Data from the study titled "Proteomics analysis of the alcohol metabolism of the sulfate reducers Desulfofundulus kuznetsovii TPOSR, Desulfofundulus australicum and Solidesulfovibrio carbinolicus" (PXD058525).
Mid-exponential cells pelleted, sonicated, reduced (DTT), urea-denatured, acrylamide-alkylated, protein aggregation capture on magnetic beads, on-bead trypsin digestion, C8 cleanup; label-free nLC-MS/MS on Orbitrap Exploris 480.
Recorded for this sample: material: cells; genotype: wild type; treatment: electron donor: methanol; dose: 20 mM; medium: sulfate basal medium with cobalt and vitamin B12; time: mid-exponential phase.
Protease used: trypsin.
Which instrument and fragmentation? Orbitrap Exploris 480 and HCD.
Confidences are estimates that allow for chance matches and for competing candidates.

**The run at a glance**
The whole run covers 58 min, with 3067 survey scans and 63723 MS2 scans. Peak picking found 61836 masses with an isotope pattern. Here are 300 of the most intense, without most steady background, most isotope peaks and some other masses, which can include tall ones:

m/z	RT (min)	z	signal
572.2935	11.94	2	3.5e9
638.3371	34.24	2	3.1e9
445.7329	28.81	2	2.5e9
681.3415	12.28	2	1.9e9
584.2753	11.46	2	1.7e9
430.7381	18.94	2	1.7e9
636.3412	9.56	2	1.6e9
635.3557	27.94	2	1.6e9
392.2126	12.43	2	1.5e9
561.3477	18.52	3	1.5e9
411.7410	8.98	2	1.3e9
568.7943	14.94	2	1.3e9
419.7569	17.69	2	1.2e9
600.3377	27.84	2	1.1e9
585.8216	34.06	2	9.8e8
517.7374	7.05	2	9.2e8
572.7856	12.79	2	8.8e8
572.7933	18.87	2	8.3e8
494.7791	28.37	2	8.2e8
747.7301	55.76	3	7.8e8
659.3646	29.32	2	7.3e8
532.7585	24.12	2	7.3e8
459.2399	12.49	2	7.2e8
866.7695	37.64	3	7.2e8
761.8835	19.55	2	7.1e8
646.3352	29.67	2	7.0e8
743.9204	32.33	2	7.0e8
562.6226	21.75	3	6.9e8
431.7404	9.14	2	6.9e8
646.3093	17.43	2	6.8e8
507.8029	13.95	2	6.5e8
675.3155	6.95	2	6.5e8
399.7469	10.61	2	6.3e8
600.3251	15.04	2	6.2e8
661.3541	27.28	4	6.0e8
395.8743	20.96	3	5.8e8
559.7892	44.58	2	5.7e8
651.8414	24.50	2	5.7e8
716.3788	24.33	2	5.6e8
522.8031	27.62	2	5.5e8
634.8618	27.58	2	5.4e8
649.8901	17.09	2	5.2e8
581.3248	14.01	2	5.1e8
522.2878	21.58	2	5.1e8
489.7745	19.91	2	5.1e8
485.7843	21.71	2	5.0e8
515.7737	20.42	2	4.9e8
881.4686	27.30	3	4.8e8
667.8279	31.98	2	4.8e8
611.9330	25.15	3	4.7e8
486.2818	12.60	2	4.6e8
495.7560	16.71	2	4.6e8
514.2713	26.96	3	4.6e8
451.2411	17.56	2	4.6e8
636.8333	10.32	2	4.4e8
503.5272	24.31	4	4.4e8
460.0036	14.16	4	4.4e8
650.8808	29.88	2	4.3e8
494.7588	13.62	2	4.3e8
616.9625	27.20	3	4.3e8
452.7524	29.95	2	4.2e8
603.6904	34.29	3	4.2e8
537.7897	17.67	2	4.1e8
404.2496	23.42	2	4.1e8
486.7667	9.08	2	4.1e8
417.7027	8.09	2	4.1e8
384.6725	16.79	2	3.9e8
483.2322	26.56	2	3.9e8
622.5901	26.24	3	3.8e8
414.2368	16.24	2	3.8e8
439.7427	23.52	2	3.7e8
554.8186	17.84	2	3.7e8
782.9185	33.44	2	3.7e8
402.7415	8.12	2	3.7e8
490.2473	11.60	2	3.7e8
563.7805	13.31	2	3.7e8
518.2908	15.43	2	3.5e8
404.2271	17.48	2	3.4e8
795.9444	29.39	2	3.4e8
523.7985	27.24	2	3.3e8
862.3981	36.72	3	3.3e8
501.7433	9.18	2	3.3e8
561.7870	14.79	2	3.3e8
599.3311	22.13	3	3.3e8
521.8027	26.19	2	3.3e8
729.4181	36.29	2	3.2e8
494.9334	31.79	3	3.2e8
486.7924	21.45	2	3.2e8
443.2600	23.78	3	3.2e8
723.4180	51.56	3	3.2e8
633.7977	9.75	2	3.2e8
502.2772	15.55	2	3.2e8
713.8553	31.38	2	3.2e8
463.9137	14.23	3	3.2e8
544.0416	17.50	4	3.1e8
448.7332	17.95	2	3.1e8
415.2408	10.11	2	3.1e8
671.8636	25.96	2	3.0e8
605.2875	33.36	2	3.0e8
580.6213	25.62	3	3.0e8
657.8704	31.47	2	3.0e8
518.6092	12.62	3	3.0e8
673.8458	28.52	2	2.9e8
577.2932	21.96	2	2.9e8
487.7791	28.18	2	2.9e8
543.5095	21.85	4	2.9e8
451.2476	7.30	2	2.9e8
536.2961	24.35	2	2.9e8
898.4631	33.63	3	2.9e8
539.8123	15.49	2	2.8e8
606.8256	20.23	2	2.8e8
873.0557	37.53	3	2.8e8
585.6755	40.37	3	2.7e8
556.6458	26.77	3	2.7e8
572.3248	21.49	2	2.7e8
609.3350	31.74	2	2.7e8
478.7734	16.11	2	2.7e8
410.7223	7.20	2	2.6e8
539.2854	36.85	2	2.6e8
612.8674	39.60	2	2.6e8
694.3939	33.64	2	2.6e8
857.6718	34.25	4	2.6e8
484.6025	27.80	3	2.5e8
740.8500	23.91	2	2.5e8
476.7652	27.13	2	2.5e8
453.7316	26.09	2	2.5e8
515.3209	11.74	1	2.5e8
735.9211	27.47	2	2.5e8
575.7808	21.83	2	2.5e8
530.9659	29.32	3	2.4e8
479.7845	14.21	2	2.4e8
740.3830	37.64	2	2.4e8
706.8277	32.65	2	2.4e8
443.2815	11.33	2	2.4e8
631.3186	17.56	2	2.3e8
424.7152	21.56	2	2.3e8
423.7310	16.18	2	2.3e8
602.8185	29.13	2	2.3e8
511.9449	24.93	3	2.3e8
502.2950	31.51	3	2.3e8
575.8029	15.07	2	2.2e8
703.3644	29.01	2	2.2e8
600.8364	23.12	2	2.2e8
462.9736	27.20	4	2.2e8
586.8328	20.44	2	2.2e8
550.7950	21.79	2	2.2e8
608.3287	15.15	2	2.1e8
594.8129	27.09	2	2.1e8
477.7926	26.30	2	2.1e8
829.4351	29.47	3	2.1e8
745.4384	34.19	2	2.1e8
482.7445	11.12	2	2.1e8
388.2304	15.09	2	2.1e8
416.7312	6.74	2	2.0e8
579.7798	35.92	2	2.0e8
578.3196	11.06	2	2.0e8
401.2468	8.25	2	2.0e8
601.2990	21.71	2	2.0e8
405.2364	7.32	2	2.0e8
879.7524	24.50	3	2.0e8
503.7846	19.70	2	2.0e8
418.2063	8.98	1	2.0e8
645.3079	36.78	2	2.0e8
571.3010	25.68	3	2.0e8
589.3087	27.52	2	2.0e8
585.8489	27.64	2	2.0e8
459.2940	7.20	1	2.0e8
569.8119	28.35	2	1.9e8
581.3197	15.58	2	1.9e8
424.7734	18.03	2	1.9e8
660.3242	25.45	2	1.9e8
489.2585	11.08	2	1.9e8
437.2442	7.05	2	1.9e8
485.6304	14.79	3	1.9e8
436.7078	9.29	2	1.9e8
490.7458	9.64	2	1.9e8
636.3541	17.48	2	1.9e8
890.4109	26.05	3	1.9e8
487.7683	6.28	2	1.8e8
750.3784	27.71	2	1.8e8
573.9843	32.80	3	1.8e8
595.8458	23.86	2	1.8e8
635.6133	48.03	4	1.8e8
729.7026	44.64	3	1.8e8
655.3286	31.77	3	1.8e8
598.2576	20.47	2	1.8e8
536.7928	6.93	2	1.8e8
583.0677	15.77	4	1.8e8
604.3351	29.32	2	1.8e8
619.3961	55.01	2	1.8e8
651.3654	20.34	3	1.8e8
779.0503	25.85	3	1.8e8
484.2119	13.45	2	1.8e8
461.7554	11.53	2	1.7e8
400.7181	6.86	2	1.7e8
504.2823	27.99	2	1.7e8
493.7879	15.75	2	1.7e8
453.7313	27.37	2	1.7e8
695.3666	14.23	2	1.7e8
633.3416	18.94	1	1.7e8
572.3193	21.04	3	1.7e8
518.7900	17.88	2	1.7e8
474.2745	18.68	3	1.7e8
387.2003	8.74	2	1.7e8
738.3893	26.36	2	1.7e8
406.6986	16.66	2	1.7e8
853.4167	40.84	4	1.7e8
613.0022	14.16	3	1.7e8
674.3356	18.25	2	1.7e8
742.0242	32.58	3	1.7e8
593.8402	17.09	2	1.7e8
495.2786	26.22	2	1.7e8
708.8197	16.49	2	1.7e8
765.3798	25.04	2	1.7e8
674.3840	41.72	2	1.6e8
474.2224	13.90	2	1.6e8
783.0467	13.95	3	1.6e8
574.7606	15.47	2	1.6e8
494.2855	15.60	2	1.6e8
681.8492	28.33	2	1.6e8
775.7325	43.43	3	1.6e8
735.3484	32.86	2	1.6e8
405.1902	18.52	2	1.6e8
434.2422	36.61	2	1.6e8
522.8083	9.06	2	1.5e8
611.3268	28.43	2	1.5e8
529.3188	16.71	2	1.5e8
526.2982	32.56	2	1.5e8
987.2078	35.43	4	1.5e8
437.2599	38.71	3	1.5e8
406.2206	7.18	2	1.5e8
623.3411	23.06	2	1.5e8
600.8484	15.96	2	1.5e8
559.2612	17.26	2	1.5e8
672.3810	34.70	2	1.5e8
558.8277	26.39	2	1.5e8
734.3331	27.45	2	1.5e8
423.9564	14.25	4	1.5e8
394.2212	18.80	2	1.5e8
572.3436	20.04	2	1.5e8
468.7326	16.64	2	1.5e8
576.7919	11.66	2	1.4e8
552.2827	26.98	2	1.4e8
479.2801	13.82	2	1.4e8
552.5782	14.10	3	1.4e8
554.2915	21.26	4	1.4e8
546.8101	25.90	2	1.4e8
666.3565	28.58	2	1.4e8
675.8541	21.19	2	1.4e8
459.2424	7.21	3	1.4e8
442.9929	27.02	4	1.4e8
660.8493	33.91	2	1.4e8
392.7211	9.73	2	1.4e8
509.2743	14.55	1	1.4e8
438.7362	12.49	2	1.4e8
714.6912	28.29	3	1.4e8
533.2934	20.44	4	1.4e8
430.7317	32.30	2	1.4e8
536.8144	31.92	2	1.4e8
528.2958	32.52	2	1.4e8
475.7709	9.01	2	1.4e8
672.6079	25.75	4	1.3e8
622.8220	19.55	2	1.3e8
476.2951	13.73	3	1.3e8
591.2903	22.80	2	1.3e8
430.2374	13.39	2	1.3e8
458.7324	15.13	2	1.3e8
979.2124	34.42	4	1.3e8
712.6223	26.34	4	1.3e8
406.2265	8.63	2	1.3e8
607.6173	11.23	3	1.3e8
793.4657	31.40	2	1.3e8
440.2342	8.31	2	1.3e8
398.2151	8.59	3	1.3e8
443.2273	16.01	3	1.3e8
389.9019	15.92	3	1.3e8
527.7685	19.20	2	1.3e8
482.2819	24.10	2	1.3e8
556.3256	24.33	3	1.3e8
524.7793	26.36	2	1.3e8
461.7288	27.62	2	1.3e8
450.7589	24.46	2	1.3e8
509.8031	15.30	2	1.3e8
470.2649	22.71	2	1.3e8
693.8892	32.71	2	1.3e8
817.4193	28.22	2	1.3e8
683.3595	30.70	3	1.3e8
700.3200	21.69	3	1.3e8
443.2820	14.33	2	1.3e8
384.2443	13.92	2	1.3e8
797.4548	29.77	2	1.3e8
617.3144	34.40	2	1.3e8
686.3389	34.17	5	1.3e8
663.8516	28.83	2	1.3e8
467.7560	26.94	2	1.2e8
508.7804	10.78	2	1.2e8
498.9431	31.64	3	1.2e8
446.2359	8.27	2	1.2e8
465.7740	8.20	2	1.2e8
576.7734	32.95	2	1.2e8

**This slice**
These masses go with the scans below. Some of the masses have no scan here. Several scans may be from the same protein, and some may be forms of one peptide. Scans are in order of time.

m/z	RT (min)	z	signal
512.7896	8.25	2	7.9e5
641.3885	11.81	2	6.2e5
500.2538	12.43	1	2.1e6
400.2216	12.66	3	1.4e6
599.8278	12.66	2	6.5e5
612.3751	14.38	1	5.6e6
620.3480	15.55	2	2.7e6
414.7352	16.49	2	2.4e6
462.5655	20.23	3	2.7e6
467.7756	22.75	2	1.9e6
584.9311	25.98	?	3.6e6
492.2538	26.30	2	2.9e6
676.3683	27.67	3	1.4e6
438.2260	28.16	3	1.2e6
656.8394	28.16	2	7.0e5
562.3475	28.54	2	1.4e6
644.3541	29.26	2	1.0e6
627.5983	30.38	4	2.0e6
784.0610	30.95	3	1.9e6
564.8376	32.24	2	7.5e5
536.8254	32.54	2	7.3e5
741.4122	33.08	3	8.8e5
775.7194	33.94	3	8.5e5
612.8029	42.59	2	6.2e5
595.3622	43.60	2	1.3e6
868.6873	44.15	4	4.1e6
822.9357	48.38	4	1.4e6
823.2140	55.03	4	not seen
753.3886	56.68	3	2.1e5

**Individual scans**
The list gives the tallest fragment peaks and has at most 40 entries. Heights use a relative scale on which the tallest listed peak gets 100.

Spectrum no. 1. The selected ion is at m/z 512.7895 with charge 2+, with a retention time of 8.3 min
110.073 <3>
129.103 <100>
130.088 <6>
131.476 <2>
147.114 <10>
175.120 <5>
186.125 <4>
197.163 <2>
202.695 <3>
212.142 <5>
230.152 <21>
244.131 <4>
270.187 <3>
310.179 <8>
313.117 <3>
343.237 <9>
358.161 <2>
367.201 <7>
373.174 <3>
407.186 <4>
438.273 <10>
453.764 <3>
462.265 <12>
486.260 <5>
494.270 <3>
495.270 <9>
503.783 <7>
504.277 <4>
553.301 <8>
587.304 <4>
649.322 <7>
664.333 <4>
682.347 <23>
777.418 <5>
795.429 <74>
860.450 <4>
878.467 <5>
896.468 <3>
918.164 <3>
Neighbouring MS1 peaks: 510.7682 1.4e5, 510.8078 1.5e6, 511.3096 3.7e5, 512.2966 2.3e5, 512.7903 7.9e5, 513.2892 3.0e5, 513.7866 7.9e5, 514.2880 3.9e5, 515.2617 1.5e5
Best match: TKIEDKYK
Probability correct: 0.99
Alternatives: -
Source protein: Acid-shock protein (C3Y92_08680, A0A4P6HK69, Solidesulfovibrio carbinolicus)
Fragment matches:
129.103 → y1-H2O
130.088 → y1-NH3
147.114 → y1
212.142 → b2-H2O
230.152 → b2
244.131 → internal-DK
310.179 → y2
343.237 → b3
358.161 → internal-IED
373.174 → internal-EDK
438.273 → y3
462.265 → y7²⁺
486.260 → internal-KIED
503.783 → parent-H2O²⁺
504.277 → parent-NH3²⁺
553.301 → y4
587.304 → b5
664.333 → y5-H2O
682.347 → y5
777.418 → y6-H2O
795.429 → y6
860.450 → b7-H2O
878.467 → b7

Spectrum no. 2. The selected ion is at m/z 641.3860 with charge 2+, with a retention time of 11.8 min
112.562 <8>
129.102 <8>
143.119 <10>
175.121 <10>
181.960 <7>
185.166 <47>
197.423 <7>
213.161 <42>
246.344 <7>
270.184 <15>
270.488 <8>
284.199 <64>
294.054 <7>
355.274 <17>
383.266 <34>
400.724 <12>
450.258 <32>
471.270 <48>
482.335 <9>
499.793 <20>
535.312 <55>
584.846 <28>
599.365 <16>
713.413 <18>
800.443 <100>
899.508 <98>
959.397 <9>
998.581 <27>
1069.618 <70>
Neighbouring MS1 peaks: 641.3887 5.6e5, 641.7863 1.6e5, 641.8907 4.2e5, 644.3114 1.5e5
Best match: IVAVVSNKPQAR
Probability correct: 0.99
Alternatives: -
Source protein: Phosphoribosylglycinamide formyltransferase (purN, A0A4V0YQD4, Solidesulfovibrio carbinolicus)
Fragment matches:
175.121 → y1
185.166 → a2
213.161 → b2
270.184 → internal-VAV
284.199 → b3
355.274 → a4
383.266 → b4
400.724 → y7²⁺
450.258 → y8²⁺
471.270 → y4
482.335 → b5
499.793 → y9²⁺
535.312 → y10²⁺
584.846 → y11²⁺
599.365 → y5
713.413 → y6
800.443 → y7
899.508 → y8
998.581 → y9
1069.618 → y10

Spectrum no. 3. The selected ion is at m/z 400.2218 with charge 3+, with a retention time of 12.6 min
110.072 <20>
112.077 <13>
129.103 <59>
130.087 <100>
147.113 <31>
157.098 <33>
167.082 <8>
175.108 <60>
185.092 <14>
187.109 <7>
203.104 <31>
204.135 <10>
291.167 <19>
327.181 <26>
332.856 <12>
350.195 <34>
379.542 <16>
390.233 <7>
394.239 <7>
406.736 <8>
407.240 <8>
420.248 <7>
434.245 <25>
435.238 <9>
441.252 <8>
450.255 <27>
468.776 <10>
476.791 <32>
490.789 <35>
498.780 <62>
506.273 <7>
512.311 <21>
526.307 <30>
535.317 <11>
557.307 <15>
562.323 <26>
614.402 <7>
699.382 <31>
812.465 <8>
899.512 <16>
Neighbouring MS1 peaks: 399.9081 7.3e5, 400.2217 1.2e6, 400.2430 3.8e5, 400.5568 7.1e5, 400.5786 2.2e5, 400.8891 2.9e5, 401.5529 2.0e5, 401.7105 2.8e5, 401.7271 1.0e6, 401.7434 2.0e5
Best match: TTPSLHATVSGK
Probability correct: 0.99
Alternatives: -
Source protein: Acylphosphatase (C3Y92_19185, A0A4P6HUR8, Solidesulfovibrio carbinolicus)
Fragment matches:
110.072 → immonium H
129.103 → y1-H2O
130.087 → y1-NH3
147.113 → y1
175.108 → a2
185.092 → b2-H2O
187.109 → y2-NH3
203.104 → b2
204.135 → y2
291.167 → y3
332.856 → y10³⁺
350.195 → y7²⁺
390.233 → y4
406.736 → y8²⁺
435.238 → internal-PSLH
441.252 → y9-H2O²⁺
450.255 → y9²⁺
498.780 → y10²⁺
506.273 → internal-PSLHA
562.323 → y6
699.382 → y7
812.465 → y8

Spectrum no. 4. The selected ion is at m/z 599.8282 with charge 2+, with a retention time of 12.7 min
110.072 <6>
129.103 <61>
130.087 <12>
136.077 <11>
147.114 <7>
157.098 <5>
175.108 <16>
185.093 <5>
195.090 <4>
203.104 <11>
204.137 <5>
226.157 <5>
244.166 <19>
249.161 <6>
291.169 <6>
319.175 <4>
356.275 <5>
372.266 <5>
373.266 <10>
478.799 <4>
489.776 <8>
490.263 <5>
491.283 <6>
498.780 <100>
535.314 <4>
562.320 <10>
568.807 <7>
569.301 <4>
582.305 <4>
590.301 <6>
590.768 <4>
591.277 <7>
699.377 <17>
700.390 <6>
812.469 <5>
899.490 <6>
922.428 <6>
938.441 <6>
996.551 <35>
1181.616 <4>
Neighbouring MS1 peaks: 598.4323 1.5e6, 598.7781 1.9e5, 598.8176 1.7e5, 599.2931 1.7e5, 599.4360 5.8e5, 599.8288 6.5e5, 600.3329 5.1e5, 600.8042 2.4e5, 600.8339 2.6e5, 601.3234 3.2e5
The same neutral mass as scan 3, in a different charge state and at about the same time. Shared peaks include scan 3's b2, y1, y2, y3, y6, y7, y8 and y10²⁺.
Best match: TTPSLHATVSGK
Probability correct: 0.99
Alternatives: -
Source protein: Acylphosphatase (C3Y92_19185, A0A4P6HUR8, Solidesulfovibrio carbinolicus)
Fragment matches:
110.072 → immonium H
129.103 → y1-H2O
130.087 → y1-NH3
147.114 → y1
175.108 → a2
185.093 → b2-H2O
203.104 → b2
204.137 → y2
291.169 → y3
319.175 → b6²⁺
489.776 → y10-H2O²⁺
490.263 → y10-NH3²⁺
491.283 → y5
498.780 → y10²⁺
562.320 → y6
699.377 → y7
812.469 → y8
899.490 → y9
996.551 → y10

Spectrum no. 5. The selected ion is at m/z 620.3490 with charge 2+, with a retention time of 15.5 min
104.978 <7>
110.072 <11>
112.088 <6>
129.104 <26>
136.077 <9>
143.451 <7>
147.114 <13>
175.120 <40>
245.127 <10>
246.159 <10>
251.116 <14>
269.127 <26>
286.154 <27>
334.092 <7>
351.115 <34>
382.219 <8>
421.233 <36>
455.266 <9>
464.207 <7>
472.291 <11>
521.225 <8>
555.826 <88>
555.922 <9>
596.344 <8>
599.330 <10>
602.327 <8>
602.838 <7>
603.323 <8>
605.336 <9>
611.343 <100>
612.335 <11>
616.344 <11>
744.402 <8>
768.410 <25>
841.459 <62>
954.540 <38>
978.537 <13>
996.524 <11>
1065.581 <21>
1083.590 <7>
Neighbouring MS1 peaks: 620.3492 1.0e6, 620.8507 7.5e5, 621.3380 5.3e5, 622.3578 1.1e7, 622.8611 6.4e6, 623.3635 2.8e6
Best match: ERLPQGSPLSR
Probability correct: 0.99
Alternatives: -
Source protein: Acylphosphatase (C3Y92_19185, A0A4P6HUR8, Solidesulfovibrio carbinolicus)
Fragment matches:
112.088 → immonium R-NH3
175.120 → y1
245.127 → y2-NH3
269.127 → b2-NH3
286.154 → b2
421.233 → y8²⁺
455.266 → y4-NH3
472.291 → y4
555.826 → y10²⁺
611.343 → parent-H2O²⁺
616.344 → y6
744.402 → y7
768.410 → b7
841.459 → y8
954.540 → y9
978.537 → b9
1065.581 → b10

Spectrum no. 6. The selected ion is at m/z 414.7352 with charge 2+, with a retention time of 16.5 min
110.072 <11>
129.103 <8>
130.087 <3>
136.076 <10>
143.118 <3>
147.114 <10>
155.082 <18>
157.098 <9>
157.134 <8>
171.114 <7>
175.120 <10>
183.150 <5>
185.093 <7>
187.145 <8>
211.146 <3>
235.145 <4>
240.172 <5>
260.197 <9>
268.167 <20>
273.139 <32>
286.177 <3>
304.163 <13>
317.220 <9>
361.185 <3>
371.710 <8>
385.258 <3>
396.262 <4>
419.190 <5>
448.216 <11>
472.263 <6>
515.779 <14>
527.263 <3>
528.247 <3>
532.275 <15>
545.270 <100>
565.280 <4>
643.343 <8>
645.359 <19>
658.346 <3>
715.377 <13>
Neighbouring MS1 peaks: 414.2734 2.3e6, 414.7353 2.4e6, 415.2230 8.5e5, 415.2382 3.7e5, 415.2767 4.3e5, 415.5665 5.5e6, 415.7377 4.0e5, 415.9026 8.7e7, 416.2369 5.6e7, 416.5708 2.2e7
Best match: LGIPSGER
Probability correct: 0.99
Alternatives: -
Source protein: Cytidine deaminase (C3Y92_17595, A0A4P6HU03, Solidesulfovibrio carbinolicus)
Fragment matches:
143.118 → a2
157.098 → internal-PS-CO
171.114 → b2
175.120 → y1
183.150 → internal-IP-CO
185.093 → internal-PS
211.146 → internal-IP
268.167 → internal-GIP
273.139 → y5²⁺
304.163 → y2
361.185 → y3
448.216 → y4
527.263 → y5-H2O
528.247 → y5-NH3
545.270 → y5
715.377 → y7

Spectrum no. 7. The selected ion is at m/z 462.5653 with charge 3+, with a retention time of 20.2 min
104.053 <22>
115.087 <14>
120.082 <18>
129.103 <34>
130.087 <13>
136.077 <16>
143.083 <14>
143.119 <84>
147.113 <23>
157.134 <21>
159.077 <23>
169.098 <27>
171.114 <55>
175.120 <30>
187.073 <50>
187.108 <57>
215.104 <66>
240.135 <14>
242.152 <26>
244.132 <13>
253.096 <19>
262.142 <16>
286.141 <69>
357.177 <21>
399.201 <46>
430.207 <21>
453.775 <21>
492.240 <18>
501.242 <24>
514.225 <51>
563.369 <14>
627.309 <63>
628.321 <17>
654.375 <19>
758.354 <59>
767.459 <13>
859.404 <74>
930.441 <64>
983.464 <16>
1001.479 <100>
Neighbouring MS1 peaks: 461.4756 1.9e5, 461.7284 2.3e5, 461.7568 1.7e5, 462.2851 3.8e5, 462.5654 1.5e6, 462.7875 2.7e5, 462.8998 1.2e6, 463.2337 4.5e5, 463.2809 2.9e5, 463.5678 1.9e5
Best match: VDAVAATMIDHDK
Probability correct: 0.99
Alternatives: -
Source protein: Acylphosphatase (C3Y92_19185, A0A4P6HUR8, Solidesulfovibrio carbinolicus)
Fragment matches:
104.053 → immonium M
115.087 → internal-AA-CO
129.103 → y1-H2O
130.087 → y1-NH3
143.083 → internal-AA
143.119 → internal-AV-CO
147.113 → y1
159.077 → internal-DA-CO
171.114 → internal-AV
187.073 → internal-DA
187.108 → a2
215.104 → b2
242.152 → internal-AVA
244.132 → y2-H2O
253.096 → internal-DH
262.142 → y2
286.141 → b3
357.177 → internal-DAVA
399.201 → y3
430.207 → y7²⁺
492.240 → y9-H2O²⁺
501.242 → y9²⁺
514.225 → y4
627.309 → y5
758.354 → y6
859.404 → y7
930.441 → y8
983.464 → y9-H2O
1001.479 → y9

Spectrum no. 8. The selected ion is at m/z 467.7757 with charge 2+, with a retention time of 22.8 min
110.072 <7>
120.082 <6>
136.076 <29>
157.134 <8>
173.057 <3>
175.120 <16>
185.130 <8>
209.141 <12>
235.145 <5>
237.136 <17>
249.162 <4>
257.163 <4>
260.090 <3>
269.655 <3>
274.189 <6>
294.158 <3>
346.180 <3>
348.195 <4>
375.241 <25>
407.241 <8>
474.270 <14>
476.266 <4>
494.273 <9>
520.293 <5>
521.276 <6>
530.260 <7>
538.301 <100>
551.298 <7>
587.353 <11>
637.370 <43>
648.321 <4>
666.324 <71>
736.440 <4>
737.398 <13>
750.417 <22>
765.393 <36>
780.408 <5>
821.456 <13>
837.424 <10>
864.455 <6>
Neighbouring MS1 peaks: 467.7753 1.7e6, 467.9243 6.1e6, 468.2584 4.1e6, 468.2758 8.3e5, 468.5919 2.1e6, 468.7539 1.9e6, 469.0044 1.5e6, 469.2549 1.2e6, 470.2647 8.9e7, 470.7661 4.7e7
Best match: IAYLVAER
Probability correct: 0.99
Alternatives: -
Source protein: Cytidine deaminase (C3Y92_17595, A0A4P6HU03, Solidesulfovibrio carbinolicus)
Fragment matches:
136.076 → immonium Y
157.134 → a2
175.120 → y1
185.130 → b2
348.195 → b3
474.270 → y4
587.353 → y5
750.417 → y6
821.456 → y7
Apparently also in the isolation window: HVGLSGDVVYTVR/3 at m/z 467.92, with b2 237.136, y2 274.189, b3 294.158, b4 407.241, b5 494.273, y4 538.301, b6 551.298, y5 637.370, b7 666.324, y6 736.440, b8 765.393

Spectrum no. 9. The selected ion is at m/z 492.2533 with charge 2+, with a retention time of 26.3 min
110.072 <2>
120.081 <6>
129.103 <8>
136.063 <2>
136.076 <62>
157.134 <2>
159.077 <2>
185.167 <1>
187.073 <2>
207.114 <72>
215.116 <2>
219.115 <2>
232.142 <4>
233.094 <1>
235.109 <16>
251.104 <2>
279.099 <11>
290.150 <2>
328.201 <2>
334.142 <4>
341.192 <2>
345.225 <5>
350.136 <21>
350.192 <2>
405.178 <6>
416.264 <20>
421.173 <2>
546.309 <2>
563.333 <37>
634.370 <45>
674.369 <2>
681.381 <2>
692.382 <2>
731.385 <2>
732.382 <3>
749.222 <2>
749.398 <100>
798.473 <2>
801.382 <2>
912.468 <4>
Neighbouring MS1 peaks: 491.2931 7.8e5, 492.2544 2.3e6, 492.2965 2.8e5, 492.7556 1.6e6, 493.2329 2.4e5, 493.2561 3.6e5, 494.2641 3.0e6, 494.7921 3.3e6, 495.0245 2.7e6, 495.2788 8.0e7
Best match: AYDAFAIRG
Probability correct: 0.99
Alternatives: -
Source protein: Acylphosphatase (C3Y92_19185, A0A4P6HUR8, Solidesulfovibrio carbinolicus)
Fragment matches:
120.081 → immonium F
136.076 → immonium Y
159.077 → internal-DA-CO
187.073 → internal-DA
207.114 → a2
215.116 → y2-NH3
219.115 → internal-AF
232.142 → y2
235.109 → b2
251.104 → internal-YD-CO
279.099 → internal-YD
290.150 → internal-AFA
328.201 → y3-NH3
334.142 → internal-DAF
345.225 → y3
350.136 → b3
405.178 → internal-DAFA
416.264 → y4
421.173 → b4
546.309 → y5-NH3
563.333 → y5
634.370 → y6
731.385 → y7-H2O
749.398 → y7
912.468 → y8

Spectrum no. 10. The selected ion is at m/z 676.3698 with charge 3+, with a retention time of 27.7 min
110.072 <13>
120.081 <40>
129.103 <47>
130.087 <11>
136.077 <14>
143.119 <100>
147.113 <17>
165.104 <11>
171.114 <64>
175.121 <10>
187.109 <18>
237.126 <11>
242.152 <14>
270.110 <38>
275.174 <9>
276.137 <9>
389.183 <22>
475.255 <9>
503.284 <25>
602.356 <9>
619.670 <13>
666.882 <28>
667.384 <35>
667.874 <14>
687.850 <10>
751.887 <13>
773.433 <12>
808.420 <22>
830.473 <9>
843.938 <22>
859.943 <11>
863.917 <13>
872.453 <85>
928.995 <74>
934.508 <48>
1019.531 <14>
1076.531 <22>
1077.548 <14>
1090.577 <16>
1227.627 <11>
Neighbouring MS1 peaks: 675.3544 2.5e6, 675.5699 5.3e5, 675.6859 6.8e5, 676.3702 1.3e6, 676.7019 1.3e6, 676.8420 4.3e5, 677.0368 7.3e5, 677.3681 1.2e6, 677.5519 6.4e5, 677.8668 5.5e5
Best match: AVLGALQFHAGKDMLAEQK
Probability correct: 0.99
Alternatives: -
Source protein: Tetratricopeptide repeat protein (C3Y92_16260, A0A4P6HR59, Solidesulfovibrio carbinolicus)
Fragment matches:
110.072 → immonium H
120.081 → immonium F
129.103 → y1-H2O
130.087 → y1-NH3
143.119 → a2
147.113 → y1
171.114 → b2
242.152 → internal-LQ
275.174 → y2
276.137 → internal-QF
475.255 → y4
619.670 → y17³⁺
687.850 → y12²⁺
751.887 → y13²⁺
808.420 → y14²⁺
843.938 → y15²⁺
872.453 → y16²⁺
928.995 → y17²⁺
1019.531 → y9
1090.577 → y10
1227.627 → y11

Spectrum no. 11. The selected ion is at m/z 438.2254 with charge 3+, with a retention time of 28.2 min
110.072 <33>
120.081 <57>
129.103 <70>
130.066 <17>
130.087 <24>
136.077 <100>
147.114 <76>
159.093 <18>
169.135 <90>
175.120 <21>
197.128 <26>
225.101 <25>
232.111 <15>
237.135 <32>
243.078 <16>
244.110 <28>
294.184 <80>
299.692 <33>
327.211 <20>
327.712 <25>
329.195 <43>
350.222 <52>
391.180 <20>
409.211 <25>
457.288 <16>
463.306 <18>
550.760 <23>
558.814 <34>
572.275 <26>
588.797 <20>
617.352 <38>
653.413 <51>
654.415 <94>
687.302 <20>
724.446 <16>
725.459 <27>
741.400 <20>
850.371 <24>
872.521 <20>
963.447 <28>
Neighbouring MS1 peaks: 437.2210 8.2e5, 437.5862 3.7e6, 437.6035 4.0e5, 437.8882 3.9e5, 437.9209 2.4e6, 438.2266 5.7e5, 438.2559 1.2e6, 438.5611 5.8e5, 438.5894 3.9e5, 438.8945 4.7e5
Best match: LVHLYDYDFK
Probability correct: 0.99
Alternatives: -
Source protein: Flavodoxin (C3Y92_03460, A0A4P6HYE4, Solidesulfovibrio carbinolicus)
Fragment matches:
110.072 → immonium H
120.081 → immonium F
129.103 → y1-H2O
130.087 → y1-NH3
136.077 → immonium Y
147.114 → y1
237.135 → internal-VH
294.184 → y2
350.222 → b3
409.211 → y3
463.306 → b4
550.760 → y8²⁺
572.275 → y4
687.302 → y5
741.400 → b6
850.371 → y6
963.447 → y7

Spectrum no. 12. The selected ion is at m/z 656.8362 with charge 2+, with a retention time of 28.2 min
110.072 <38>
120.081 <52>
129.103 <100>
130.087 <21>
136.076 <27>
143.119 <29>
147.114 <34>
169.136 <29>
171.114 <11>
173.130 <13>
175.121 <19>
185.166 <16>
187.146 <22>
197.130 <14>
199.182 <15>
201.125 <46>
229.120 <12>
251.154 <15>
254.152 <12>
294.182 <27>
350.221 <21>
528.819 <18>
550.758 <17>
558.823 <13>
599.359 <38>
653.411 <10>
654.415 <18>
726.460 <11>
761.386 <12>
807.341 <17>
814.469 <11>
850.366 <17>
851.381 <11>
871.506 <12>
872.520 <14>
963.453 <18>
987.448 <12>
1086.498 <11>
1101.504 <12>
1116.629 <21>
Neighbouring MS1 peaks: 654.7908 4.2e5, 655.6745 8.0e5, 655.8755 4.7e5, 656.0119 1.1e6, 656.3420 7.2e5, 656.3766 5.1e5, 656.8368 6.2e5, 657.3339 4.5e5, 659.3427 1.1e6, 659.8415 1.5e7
Same neutral mass as scan 11, at another charge and at about the same time. Recurring here: scan 11's b3, y1, y2, y6, y7 and y8²⁺.
Best match: LVHLYDYDFK
Probability correct: 0.99
Alternatives: -
Source protein: Flavodoxin (C3Y92_03460, A0A4P6HYE4, Solidesulfovibrio carbinolicus)
Fragment matches:
110.072 → immonium H
120.081 → immonium F
129.103 → y1-H2O
130.087 → y1-NH3
136.076 → immonium Y
147.114 → y1
185.166 → a2
294.182 → y2
350.221 → b3
550.758 → y8²⁺
850.366 → y6
963.453 → y7

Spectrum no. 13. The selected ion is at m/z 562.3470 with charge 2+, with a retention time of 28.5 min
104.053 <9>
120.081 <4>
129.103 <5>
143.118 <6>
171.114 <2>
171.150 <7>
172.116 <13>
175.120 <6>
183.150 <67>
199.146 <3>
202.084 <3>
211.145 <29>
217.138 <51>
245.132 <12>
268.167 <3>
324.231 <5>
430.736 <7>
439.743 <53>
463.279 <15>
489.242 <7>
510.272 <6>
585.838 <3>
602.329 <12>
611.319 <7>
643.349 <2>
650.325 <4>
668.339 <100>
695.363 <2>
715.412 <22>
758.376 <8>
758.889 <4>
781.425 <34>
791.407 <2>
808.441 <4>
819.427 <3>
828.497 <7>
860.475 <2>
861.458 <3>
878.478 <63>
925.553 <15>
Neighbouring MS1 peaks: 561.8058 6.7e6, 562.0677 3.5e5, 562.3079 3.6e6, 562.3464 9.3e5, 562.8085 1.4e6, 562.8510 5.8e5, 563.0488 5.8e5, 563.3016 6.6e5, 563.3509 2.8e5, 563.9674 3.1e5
Best match: VVPLLIEQGR
Probability correct: 0.99
Alternatives: -
Source protein: Tetratricopeptide repeat protein (C3Y92_16260, A0A4P6HR59, Solidesulfovibrio carbinolicus)
Fragment matches:
171.150 → a2
175.120 → y1
199.146 → b2
463.279 → y8²⁺
489.242 → y4
602.329 → y5
715.412 → y6
828.497 → y7
925.553 → y8
Apparently also in the isolation window: MLPIGTTFSR/2 at m/z 561.81, with b2 245.132, y4 510.272, y5 611.319, y6 668.339, y7 781.425, b8 861.458, y8 878.478

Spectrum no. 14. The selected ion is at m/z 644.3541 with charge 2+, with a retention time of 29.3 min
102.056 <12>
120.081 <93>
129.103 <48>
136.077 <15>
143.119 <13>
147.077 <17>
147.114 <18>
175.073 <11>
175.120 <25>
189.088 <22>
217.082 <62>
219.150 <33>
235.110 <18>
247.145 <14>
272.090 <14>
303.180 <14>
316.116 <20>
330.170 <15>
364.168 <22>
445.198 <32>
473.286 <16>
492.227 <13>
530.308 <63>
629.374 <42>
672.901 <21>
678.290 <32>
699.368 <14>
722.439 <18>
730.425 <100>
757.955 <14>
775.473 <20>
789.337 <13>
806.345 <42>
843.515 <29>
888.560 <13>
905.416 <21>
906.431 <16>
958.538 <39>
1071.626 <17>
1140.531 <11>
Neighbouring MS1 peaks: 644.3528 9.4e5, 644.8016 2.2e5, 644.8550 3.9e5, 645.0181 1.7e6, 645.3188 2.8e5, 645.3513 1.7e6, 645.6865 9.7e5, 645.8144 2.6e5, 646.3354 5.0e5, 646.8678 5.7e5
Best match: SELDITVGGIGAR
Probability correct: 0.99
Alternatives: -
Source protein: ABC transporter ATP-binding protein (C3Y92_09440, A0A4V0YQT6, Solidesulfovibrio carbinolicus)
Fragment matches:
102.056 → immonium E
175.120 → y1
189.088 → a2
217.082 → b2
303.180 → y3
330.170 → b3
445.198 → b4
473.286 → y5
530.308 → y6
629.374 → y7
730.425 → y8
843.515 → y9
958.538 → y10
1071.626 → y11

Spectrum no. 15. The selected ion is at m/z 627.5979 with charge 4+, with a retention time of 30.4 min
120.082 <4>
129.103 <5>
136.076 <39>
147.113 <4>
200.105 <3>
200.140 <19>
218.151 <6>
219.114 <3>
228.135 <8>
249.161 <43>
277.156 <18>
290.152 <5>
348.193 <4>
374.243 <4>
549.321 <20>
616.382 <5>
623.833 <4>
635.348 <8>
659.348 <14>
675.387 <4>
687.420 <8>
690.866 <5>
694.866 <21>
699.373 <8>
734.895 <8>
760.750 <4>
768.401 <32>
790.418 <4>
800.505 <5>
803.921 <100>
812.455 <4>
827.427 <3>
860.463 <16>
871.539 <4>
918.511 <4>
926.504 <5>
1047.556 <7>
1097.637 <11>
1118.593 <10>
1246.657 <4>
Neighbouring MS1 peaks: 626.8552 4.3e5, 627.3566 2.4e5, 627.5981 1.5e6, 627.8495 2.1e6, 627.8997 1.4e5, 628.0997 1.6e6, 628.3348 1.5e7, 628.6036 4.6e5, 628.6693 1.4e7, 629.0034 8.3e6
Best match: NLADGKVEVLAQGDPEALAALKER
Probability correct: 0.90
Alternatives: -
Source protein: Acylphosphatase (C3Y92_19185, A0A4P6HUR8, Solidesulfovibrio carbinolicus)
Fragment matches:
200.140 → a2
228.135 → b2
549.321 → y10²⁺
616.382 → y5
635.348 → y12²⁺
687.420 → y6
690.866 → y13-NH3²⁺
699.373 → y13²⁺
734.895 → y14²⁺
760.750 → y22³⁺
800.505 → y7
827.427 → b8
871.539 → y8
926.504 → b9
1097.637 → y10
Apparently also in the isolation window: YLAFAAQAEKDGMIGVAK/3 at m/z 628.34, with y1 147.113, y2 218.151, b2 277.156, b3 348.193, y4 374.243, y7 675.387, y8 790.418, y9 918.511, y10 1047.556, y11 1118.593, y12 1246.657

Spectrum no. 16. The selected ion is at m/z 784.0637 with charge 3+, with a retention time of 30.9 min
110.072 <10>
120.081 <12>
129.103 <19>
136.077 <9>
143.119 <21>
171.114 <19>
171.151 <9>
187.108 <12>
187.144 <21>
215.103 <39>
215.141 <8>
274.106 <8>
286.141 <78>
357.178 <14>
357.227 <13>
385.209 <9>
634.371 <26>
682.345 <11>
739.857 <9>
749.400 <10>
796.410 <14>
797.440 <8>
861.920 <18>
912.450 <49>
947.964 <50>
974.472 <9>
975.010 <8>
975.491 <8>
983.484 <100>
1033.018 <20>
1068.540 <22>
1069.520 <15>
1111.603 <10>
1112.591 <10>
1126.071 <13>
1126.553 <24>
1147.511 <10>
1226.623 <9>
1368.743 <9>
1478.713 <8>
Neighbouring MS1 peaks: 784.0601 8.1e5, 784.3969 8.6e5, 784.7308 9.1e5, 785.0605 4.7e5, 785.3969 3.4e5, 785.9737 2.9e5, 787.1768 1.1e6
Against scan 7, this peptide measures about 964.50 Da heavier. Recurring here: scan 7's b2 and b3. Moved by the same mass: scan 7's y1 to 1111.603 (y10 here), y2 to 1226.623 (y11 here), y4 to 1478.713 (y13 here).
Best match: VDAVAATMIDHDKAYDAFAIRG
Probability correct: 0.98
Alternatives: -
Source protein: Acylphosphatase (C3Y92_19185, A0A4P6HUR8, Solidesulfovibrio carbinolicus)
Fragment matches:
110.072 → immonium H
120.081 → immonium F
136.077 → immonium Y
143.119 → internal-AV-CO
171.114 → internal-AV
187.108 → a2
215.103 → b2
286.141 → b3
357.178 → internal-DAVA
385.209 → b4
634.371 → y6
682.345 → y12²⁺
739.857 → y13²⁺
749.400 → y7
796.410 → y14²⁺
861.920 → y15²⁺
912.450 → y8
947.964 → y17²⁺
974.472 → y18-H2O²⁺
1033.018 → y19²⁺
1068.540 → y20²⁺
1111.603 → y10
1226.623 → y11
1478.713 → y13

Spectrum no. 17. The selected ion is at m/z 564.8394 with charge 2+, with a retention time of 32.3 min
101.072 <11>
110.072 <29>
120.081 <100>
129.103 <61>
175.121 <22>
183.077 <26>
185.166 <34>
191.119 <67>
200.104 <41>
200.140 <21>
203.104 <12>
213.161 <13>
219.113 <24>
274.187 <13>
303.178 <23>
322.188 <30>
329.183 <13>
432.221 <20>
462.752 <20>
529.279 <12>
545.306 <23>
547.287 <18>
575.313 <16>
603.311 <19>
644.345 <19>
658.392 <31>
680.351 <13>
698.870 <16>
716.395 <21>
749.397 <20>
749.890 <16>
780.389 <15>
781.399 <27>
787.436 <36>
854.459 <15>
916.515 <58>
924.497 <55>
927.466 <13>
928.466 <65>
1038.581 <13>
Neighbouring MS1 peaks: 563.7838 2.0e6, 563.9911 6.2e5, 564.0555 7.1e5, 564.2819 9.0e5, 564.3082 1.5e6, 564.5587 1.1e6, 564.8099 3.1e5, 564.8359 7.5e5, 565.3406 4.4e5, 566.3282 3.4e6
Best match: VISLLVDDVR
Probability correct: 0.99
Alternatives: -
Source protein: Tetratricopeptide repeat protein (C3Y92_16260, A0A4P6HR59, Solidesulfovibrio carbinolicus)
Fragment matches:
175.121 → y1
185.166 → a2
213.161 → b2
274.187 → y2
603.311 → y5
716.395 → y6
916.515 → y8
Apparently also in the isolation window: AFAKEPLTTEQIHELLEAGR/4 at m/z 564.06, with b2 219.113, y3 303.178, y4 432.221, y5 545.306, b5 547.287, b6 644.345, y6 658.392, y7 787.436, y8 924.497

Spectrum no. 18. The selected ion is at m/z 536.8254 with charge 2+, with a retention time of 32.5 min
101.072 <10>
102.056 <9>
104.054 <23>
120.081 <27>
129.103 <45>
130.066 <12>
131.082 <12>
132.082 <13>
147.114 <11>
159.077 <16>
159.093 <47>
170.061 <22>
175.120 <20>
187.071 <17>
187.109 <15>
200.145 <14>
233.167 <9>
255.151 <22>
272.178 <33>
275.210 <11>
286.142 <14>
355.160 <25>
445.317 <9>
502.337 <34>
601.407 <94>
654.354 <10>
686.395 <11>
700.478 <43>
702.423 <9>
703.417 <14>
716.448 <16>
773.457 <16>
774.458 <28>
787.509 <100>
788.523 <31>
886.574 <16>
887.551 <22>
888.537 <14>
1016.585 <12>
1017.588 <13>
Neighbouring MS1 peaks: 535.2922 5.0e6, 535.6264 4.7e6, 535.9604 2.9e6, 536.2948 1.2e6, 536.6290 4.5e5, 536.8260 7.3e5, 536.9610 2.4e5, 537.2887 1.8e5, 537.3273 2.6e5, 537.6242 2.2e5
Best match: ADVSVVTLLR
Probability correct: 0.99
Alternatives: -
Source protein: Tetratricopeptide repeat protein (C3Y92_16260, A0A4P6HR59, Solidesulfovibrio carbinolicus)
Fragment matches:
159.077 → a2
175.120 → y1
187.071 → b2
187.109 → internal-VS
286.142 → b3
355.160 → b4-H2O
502.337 → y4
601.407 → y5
654.354 → b7-H2O
700.478 → y6
787.509 → y7
886.574 → y8

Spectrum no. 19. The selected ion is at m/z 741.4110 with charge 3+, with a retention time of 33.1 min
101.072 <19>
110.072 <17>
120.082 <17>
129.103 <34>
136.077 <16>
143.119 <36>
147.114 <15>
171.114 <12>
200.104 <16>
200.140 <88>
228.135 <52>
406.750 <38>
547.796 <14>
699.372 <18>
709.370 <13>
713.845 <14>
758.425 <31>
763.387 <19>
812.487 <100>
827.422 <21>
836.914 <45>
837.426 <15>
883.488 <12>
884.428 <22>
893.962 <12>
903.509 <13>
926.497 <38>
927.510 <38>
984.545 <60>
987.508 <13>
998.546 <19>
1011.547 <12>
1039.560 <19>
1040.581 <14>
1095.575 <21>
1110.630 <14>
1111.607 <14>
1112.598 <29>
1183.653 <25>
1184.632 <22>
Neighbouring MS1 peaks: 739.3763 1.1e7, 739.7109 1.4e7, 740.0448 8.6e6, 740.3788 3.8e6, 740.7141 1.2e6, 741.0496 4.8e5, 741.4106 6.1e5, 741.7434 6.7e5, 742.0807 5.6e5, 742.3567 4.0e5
Compared with scan 15, the neutral mass is about 285.15 Da lighter. Shared peaks include scan 15's b2, b8 and b9. Shifted by that mass, divided by the ion's charge: that scan's y10 to 812.487 (y8 here), y10²⁺ to 406.750 (y8²⁺ here).
Best match: NLADGKVEVLAQGDPEALAALK
Probability correct: 0.90
Alternatives: -
Source protein: Acylphosphatase (C3Y92_19185, A0A4P6HUR8, Solidesulfovibrio carbinolicus)
Fragment matches:
101.072 → immonium Q
129.103 → y1-H2O
147.114 → y1
200.104 → internal-AQ
200.140 → a2
228.135 → b2
406.750 → y8²⁺
547.796 → y11-H2O²⁺
812.487 → y8
827.422 → b8
926.497 → b9
927.510 → y9
984.545 → y10
1039.560 → b10
1095.575 → y11-NH3
1110.630 → b11
1111.607 → parent²⁺
1112.598 → y11
1183.653 → y12

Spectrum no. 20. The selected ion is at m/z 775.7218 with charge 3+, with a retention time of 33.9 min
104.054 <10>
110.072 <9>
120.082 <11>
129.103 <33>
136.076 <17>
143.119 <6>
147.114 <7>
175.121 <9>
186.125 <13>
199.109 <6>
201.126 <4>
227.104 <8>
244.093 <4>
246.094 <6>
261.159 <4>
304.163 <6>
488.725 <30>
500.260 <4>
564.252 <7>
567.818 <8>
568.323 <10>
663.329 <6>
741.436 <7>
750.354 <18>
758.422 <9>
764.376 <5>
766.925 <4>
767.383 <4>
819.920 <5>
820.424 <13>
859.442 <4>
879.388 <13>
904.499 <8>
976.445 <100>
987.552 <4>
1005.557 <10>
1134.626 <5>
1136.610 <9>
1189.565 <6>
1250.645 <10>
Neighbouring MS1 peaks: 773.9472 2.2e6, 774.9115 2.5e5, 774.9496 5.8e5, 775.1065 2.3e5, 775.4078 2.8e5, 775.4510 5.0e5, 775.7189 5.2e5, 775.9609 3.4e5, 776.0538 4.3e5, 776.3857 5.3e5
Best match: KIPTAMVYTMNVPESVMEER
Probability correct: 0.99
Alternatives: -
Source protein: Flavodoxin (C3Y92_03460, A0A4P6HYE4, Solidesulfovibrio carbinolicus)
Fragment matches:
104.054 → immonium M
136.076 → immonium Y
175.121 → y1
199.109 → internal-PT
227.104 → internal-PE
246.094 → internal-MN
304.163 → y2
488.725 → y8²⁺
500.260 → internal-PTAMV
564.252 → y4
663.329 → y5
741.436 → b7
750.354 → y6
879.388 → y7
904.499 → b8
976.445 → y8
987.552 → b9-H2O
1005.557 → b9
1136.610 → b10
1189.565 → y10
1250.645 → b11

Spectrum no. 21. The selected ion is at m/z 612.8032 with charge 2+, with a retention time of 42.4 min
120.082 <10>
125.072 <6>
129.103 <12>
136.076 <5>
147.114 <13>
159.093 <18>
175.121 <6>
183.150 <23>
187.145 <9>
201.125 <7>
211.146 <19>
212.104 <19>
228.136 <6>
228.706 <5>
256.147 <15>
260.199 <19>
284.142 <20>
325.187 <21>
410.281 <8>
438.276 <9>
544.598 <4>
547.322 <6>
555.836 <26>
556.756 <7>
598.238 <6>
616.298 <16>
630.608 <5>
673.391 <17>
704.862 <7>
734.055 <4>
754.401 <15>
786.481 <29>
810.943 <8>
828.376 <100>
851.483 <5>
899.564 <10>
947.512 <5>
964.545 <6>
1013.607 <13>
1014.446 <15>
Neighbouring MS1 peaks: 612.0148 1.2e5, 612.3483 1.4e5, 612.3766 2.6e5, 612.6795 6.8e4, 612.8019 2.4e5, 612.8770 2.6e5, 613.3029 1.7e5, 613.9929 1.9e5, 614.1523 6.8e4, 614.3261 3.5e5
Best match: LPWPDYFMR
Probability correct: 0.95
Alternatives: -
Source protein: Cytidine deaminase (C3Y92_17595, A0A4P6HU03, Solidesulfovibrio carbinolicus)
Fragment matches:
120.082 → immonium F
136.076 → immonium Y
159.093 → immonium W
175.121 → y1
183.150 → a2
211.146 → b2
616.298 → y4
828.376 → y6
1014.446 → y7
Apparently also in the isolation window: LPNILNALDIK/2 at m/z 612.38, with y1 147.114, y2 260.199, b3 325.187, b4 438.276, y6 673.391, y7 786.481, y8 899.564, y9 1013.607

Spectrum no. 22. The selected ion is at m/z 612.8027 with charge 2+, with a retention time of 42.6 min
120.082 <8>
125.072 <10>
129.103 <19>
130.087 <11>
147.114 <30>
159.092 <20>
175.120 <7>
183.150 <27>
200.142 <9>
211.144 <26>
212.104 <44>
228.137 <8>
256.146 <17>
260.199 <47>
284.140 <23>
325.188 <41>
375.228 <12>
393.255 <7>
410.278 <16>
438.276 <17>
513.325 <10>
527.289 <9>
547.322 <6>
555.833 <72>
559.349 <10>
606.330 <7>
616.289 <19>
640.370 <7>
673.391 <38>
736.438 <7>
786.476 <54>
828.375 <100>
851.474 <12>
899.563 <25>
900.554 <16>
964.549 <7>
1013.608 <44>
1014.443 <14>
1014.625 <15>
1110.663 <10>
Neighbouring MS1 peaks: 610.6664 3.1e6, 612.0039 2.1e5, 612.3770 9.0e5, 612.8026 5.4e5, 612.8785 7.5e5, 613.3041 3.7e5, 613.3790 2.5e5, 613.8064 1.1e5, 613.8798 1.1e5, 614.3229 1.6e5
The same precursor as scan 21 and at about the same time. The peaks in common include scan 21's b2, y1, y4, y6 and y7.
Best match: LPWPDYFMR
Probability correct: 0.98
Alternatives: -
Source protein: Cytidine deaminase (C3Y92_17595, A0A4P6HU03, Solidesulfovibrio carbinolicus)
Fragment matches:
120.082 → immonium F
159.092 → immonium W
175.120 → y1
183.150 → a2
211.144 → b2
616.289 → y4
828.375 → y6
1014.443 → y7
Apparently also in the isolation window: LPNILNALDIK/2 at m/z 612.38, with y1 147.114, y2 260.199, b3 325.188, y5 559.349, y6 673.391, b7 736.438, y7 786.476, y8 899.563, b9 964.549

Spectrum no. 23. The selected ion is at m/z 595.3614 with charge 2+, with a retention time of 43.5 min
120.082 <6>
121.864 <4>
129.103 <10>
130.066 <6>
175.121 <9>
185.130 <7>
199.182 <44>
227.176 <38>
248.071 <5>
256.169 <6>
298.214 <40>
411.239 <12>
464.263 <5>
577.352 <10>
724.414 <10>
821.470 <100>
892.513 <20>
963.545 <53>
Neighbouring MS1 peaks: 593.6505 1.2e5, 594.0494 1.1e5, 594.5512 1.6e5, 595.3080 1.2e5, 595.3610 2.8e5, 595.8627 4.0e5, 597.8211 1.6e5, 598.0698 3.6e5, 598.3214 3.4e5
Best match: LLAAPFIAAFR
Probability correct: 0.99
Alternatives: -
Source protein: Phosphoribosylglycinamide formyltransferase (purN, A0A4V0YQD4, Solidesulfovibrio carbinolicus)
Fragment matches:
120.082 → immonium F
175.121 → y1
185.130 → internal-LA
199.182 → a2
227.176 → b2
256.169 → internal-LAA
298.214 → b3
411.239 → y7²⁺
464.263 → y4
577.352 → y5
724.414 → y6
821.470 → y7
892.513 → y8
963.545 → y9

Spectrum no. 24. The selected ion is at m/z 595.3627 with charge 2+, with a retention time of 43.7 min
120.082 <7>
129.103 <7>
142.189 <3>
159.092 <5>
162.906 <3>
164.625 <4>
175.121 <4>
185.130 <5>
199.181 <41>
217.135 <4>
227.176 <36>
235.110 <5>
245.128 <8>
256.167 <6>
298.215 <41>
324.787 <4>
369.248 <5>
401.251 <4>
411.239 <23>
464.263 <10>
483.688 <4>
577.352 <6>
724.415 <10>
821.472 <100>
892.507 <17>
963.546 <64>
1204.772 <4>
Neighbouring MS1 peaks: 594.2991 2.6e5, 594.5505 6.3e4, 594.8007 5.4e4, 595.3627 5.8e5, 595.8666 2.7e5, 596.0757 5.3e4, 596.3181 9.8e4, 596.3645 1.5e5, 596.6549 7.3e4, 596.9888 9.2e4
The same precursor as scan 23 and at about the same time. Shared peaks include that scan's y1, y4, y5, y6, y7, y7²⁺, y8 and y9.
Best match: LLAAPFIAAFR
Probability correct: 0.99
Alternatives: -
Source protein: Phosphoribosylglycinamide formyltransferase (purN, A0A4V0YQD4, Solidesulfovibrio carbinolicus)
Fragment matches:
120.082 → immonium F
175.121 → y1
185.130 → internal-LA
199.181 → a2
217.135 → internal-PF-CO
227.176 → b2
245.128 → internal-PF
256.167 → internal-LAA
298.215 → b3
369.248 → b4
411.239 → y7²⁺
464.263 → y4
577.352 → y5
724.415 → y6
821.472 → y7
892.507 → y8
963.546 → y9

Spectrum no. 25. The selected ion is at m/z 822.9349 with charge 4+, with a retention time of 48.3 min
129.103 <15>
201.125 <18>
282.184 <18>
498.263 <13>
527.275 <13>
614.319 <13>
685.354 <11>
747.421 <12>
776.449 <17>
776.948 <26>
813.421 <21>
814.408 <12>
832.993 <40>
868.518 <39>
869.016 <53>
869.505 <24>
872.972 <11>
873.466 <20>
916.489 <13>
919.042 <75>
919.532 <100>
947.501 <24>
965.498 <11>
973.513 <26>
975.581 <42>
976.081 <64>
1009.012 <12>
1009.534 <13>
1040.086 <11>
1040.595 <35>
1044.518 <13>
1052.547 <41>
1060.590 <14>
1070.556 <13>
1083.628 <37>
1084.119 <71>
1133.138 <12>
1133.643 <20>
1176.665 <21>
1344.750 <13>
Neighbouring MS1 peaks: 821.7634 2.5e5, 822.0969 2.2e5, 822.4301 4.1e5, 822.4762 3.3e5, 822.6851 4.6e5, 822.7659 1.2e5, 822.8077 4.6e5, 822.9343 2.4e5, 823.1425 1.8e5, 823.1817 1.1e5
Best match: unassigned

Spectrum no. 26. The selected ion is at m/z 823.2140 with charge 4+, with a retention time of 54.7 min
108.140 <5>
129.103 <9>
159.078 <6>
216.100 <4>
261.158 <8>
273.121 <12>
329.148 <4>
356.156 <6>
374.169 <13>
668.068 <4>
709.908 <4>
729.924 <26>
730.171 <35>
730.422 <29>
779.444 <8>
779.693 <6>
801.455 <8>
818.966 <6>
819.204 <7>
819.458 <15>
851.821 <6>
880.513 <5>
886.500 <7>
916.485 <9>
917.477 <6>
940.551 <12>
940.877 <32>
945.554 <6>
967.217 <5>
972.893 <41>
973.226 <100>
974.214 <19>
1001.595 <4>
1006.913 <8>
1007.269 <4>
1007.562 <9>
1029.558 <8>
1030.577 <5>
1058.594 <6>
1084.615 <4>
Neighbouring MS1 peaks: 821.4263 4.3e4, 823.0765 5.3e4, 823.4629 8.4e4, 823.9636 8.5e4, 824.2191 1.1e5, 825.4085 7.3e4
Best match: TGNTPPAVVLIVDRTDAAVLEKIDGELAAVGGK
Probability correct: 0.90
Alternatives: -
Source protein: Tetratricopeptide repeat protein (C3Y92_16260, A0A4P6HR59, Solidesulfovibrio carbinolicus)
Fragment matches:
129.103 → y1-H2O
159.078 → b2
261.158 → y3
273.121 → b3
356.156 → b4-H2O
374.169 → b4
801.455 → y9
818.966 → parent-NH3⁴⁺
916.485 → y10
940.551 → y28³⁺
940.877 → y28³⁺ isotope
972.893 → y29³⁺
973.226 → y29³⁺ isotope
1029.558 → y11
1058.594 → b21-NH3²⁺

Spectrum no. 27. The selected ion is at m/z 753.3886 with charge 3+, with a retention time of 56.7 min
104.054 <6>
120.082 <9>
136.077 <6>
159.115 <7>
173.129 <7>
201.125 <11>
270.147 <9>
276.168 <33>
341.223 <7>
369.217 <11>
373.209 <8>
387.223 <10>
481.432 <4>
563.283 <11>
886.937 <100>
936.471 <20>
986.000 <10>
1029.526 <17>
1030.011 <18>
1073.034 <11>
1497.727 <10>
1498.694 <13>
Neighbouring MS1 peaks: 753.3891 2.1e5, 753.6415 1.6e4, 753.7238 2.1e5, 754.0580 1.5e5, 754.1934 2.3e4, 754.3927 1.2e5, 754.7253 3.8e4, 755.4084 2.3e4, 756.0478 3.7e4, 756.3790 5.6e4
Best match: LSSVVPEALSMAFEVLTADTR with a sodium ion in place of a proton (+21.982 Da) (unlocalised)
Probability correct: 0.40
Alternatives: -
Source protein: Hydrogenase maturation factor HypA (hypA, A0A4P6HKZ4, Solidesulfovibrio carbinolicus), if the peptide is right
Fragment matches:
104.054 → immonium M
120.082 → immonium F
173.129 → a2
201.125 → b2
270.147 → b3-H2O
276.168 → y2
369.217 → b4-H2O
373.209 → internal-SSVV
387.223 → b4
563.283 → y5
886.937 → y16²⁺
936.471 → y17²⁺
986.000 → y18²⁺
1029.526 → y19²⁺
1073.034 → y20²⁺

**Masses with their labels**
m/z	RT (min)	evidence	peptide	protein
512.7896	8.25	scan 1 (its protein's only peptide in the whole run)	TKIEDKYK	Acid-shock protein (A0A4P6HK69) (rests on one peptide)
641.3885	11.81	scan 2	IVAVVSNKPQAR	purN
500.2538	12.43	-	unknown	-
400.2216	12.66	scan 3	TTPSLHATVSGK	Acylphosphatase (A0A4P6HUR8)
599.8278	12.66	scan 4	TTPSLHATVSGK	Acylphosphatase (A0A4P6HUR8)
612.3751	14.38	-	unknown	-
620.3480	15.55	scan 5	ERLPQGSPLSR	Acylphosphatase (A0A4P6HUR8)
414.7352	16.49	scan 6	LGIPSGER	Cytidine deaminase (A0A4P6HU03)
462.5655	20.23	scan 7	VDAVAATMIDHDK	Acylphosphatase (A0A4P6HUR8)
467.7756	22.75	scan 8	IAYLVAER	Cytidine deaminase (A0A4P6HU03)
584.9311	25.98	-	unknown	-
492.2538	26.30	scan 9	AYDAFAIRG	Acylphosphatase (A0A4P6HUR8)
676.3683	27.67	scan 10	AVLGALQFHAGKDMLAEQK	Tetratricopeptide repeat protein (A0A4P6HR59)
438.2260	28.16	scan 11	LVHLYDYDFK	Flavodoxin (A0A4P6HYE4)
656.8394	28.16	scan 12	LVHLYDYDFK	Flavodoxin (A0A4P6HYE4)
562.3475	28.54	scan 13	VVPLLIEQGR	Tetratricopeptide repeat protein (A0A4P6HR59)
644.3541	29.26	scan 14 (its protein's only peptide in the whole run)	SELDITVGGIGAR	ABC transporter ATP-binding protein (A0A4V0YQT6) (rests on one peptide)
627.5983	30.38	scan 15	NLADGKVEVLAQGDPEALAALKER	Acylphosphatase (A0A4P6HUR8)
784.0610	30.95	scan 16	VDAVAATMIDHDKAYDAFAIRG	Acylphosphatase (A0A4P6HUR8)
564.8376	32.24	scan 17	VISLLVDDVR	Tetratricopeptide repeat protein (A0A4P6HR59)
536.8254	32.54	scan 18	ADVSVVTLLR	Tetratricopeptide repeat protein (A0A4P6HR59)
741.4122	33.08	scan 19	NLADGKVEVLAQGDPEALAALK	Acylphosphatase (A0A4P6HUR8)
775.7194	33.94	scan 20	KIPTAMVYTMNVPESVMEER	Flavodoxin (A0A4P6HYE4)
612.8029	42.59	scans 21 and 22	LPWPDYFMR	Cytidine deaminase (A0A4P6HU03)
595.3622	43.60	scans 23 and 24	LLAAPFIAAFR	purN
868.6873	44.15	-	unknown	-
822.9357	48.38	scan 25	unknown	-
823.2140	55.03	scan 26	TGNTPPAVVLIVDRTDAAVLEKIDGELAAVGGK	Tetratricopeptide repeat protein (A0A4P6HR59)
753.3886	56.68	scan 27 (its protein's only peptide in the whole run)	LSSVVPEALSMAFEVLTADTR with a sodium ion in place of a proton (+21.982 Da) (unlocalised) (only a guess)	hypA, if the peptide is right (rests on one peptide)

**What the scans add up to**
- Scans 2, 23 and 24: 2 peptides of Phosphoribosylglycinamide formyltransferase (purN, A0A4V0YQD4, Solidesulfovibrio carbinolicus). These scans cover residues 32-43 and 93-103 of its 226 residues.
- Scans 3, 4, 5, 7, 9, 15, 16 and 19: 7 peptides of Acylphosphatase (C3Y92_19185, A0A4P6HUR8, Solidesulfovibrio carbinolicus). These scans cover residues 6-17 and 42-96 of its 96 residues.
- Scans 6, 8, 21 and 22: 3 peptides of Cytidine deaminase (C3Y92_17595, A0A4P6HU03, Solidesulfovibrio carbinolicus). These scans cover residues 5-21 and 64-71 of its 153 residues.
- Scans 10, 13, 17, 18 and 26: 5 peptides of Tetratricopeptide repeat protein (C3Y92_16260, A0A4P6HR59, Solidesulfovibrio carbinolicus). These scans cover residues 23-32, 194-212, 444-453, 700-709 and 1023-1055 of its 1619 residues.
- Scans 11, 12 and 20: 2 peptides of Flavodoxin (C3Y92_03460, A0A4P6HYE4, Solidesulfovibrio carbinolicus). These scans cover residues 36-45 and 123-142 of its 217 residues.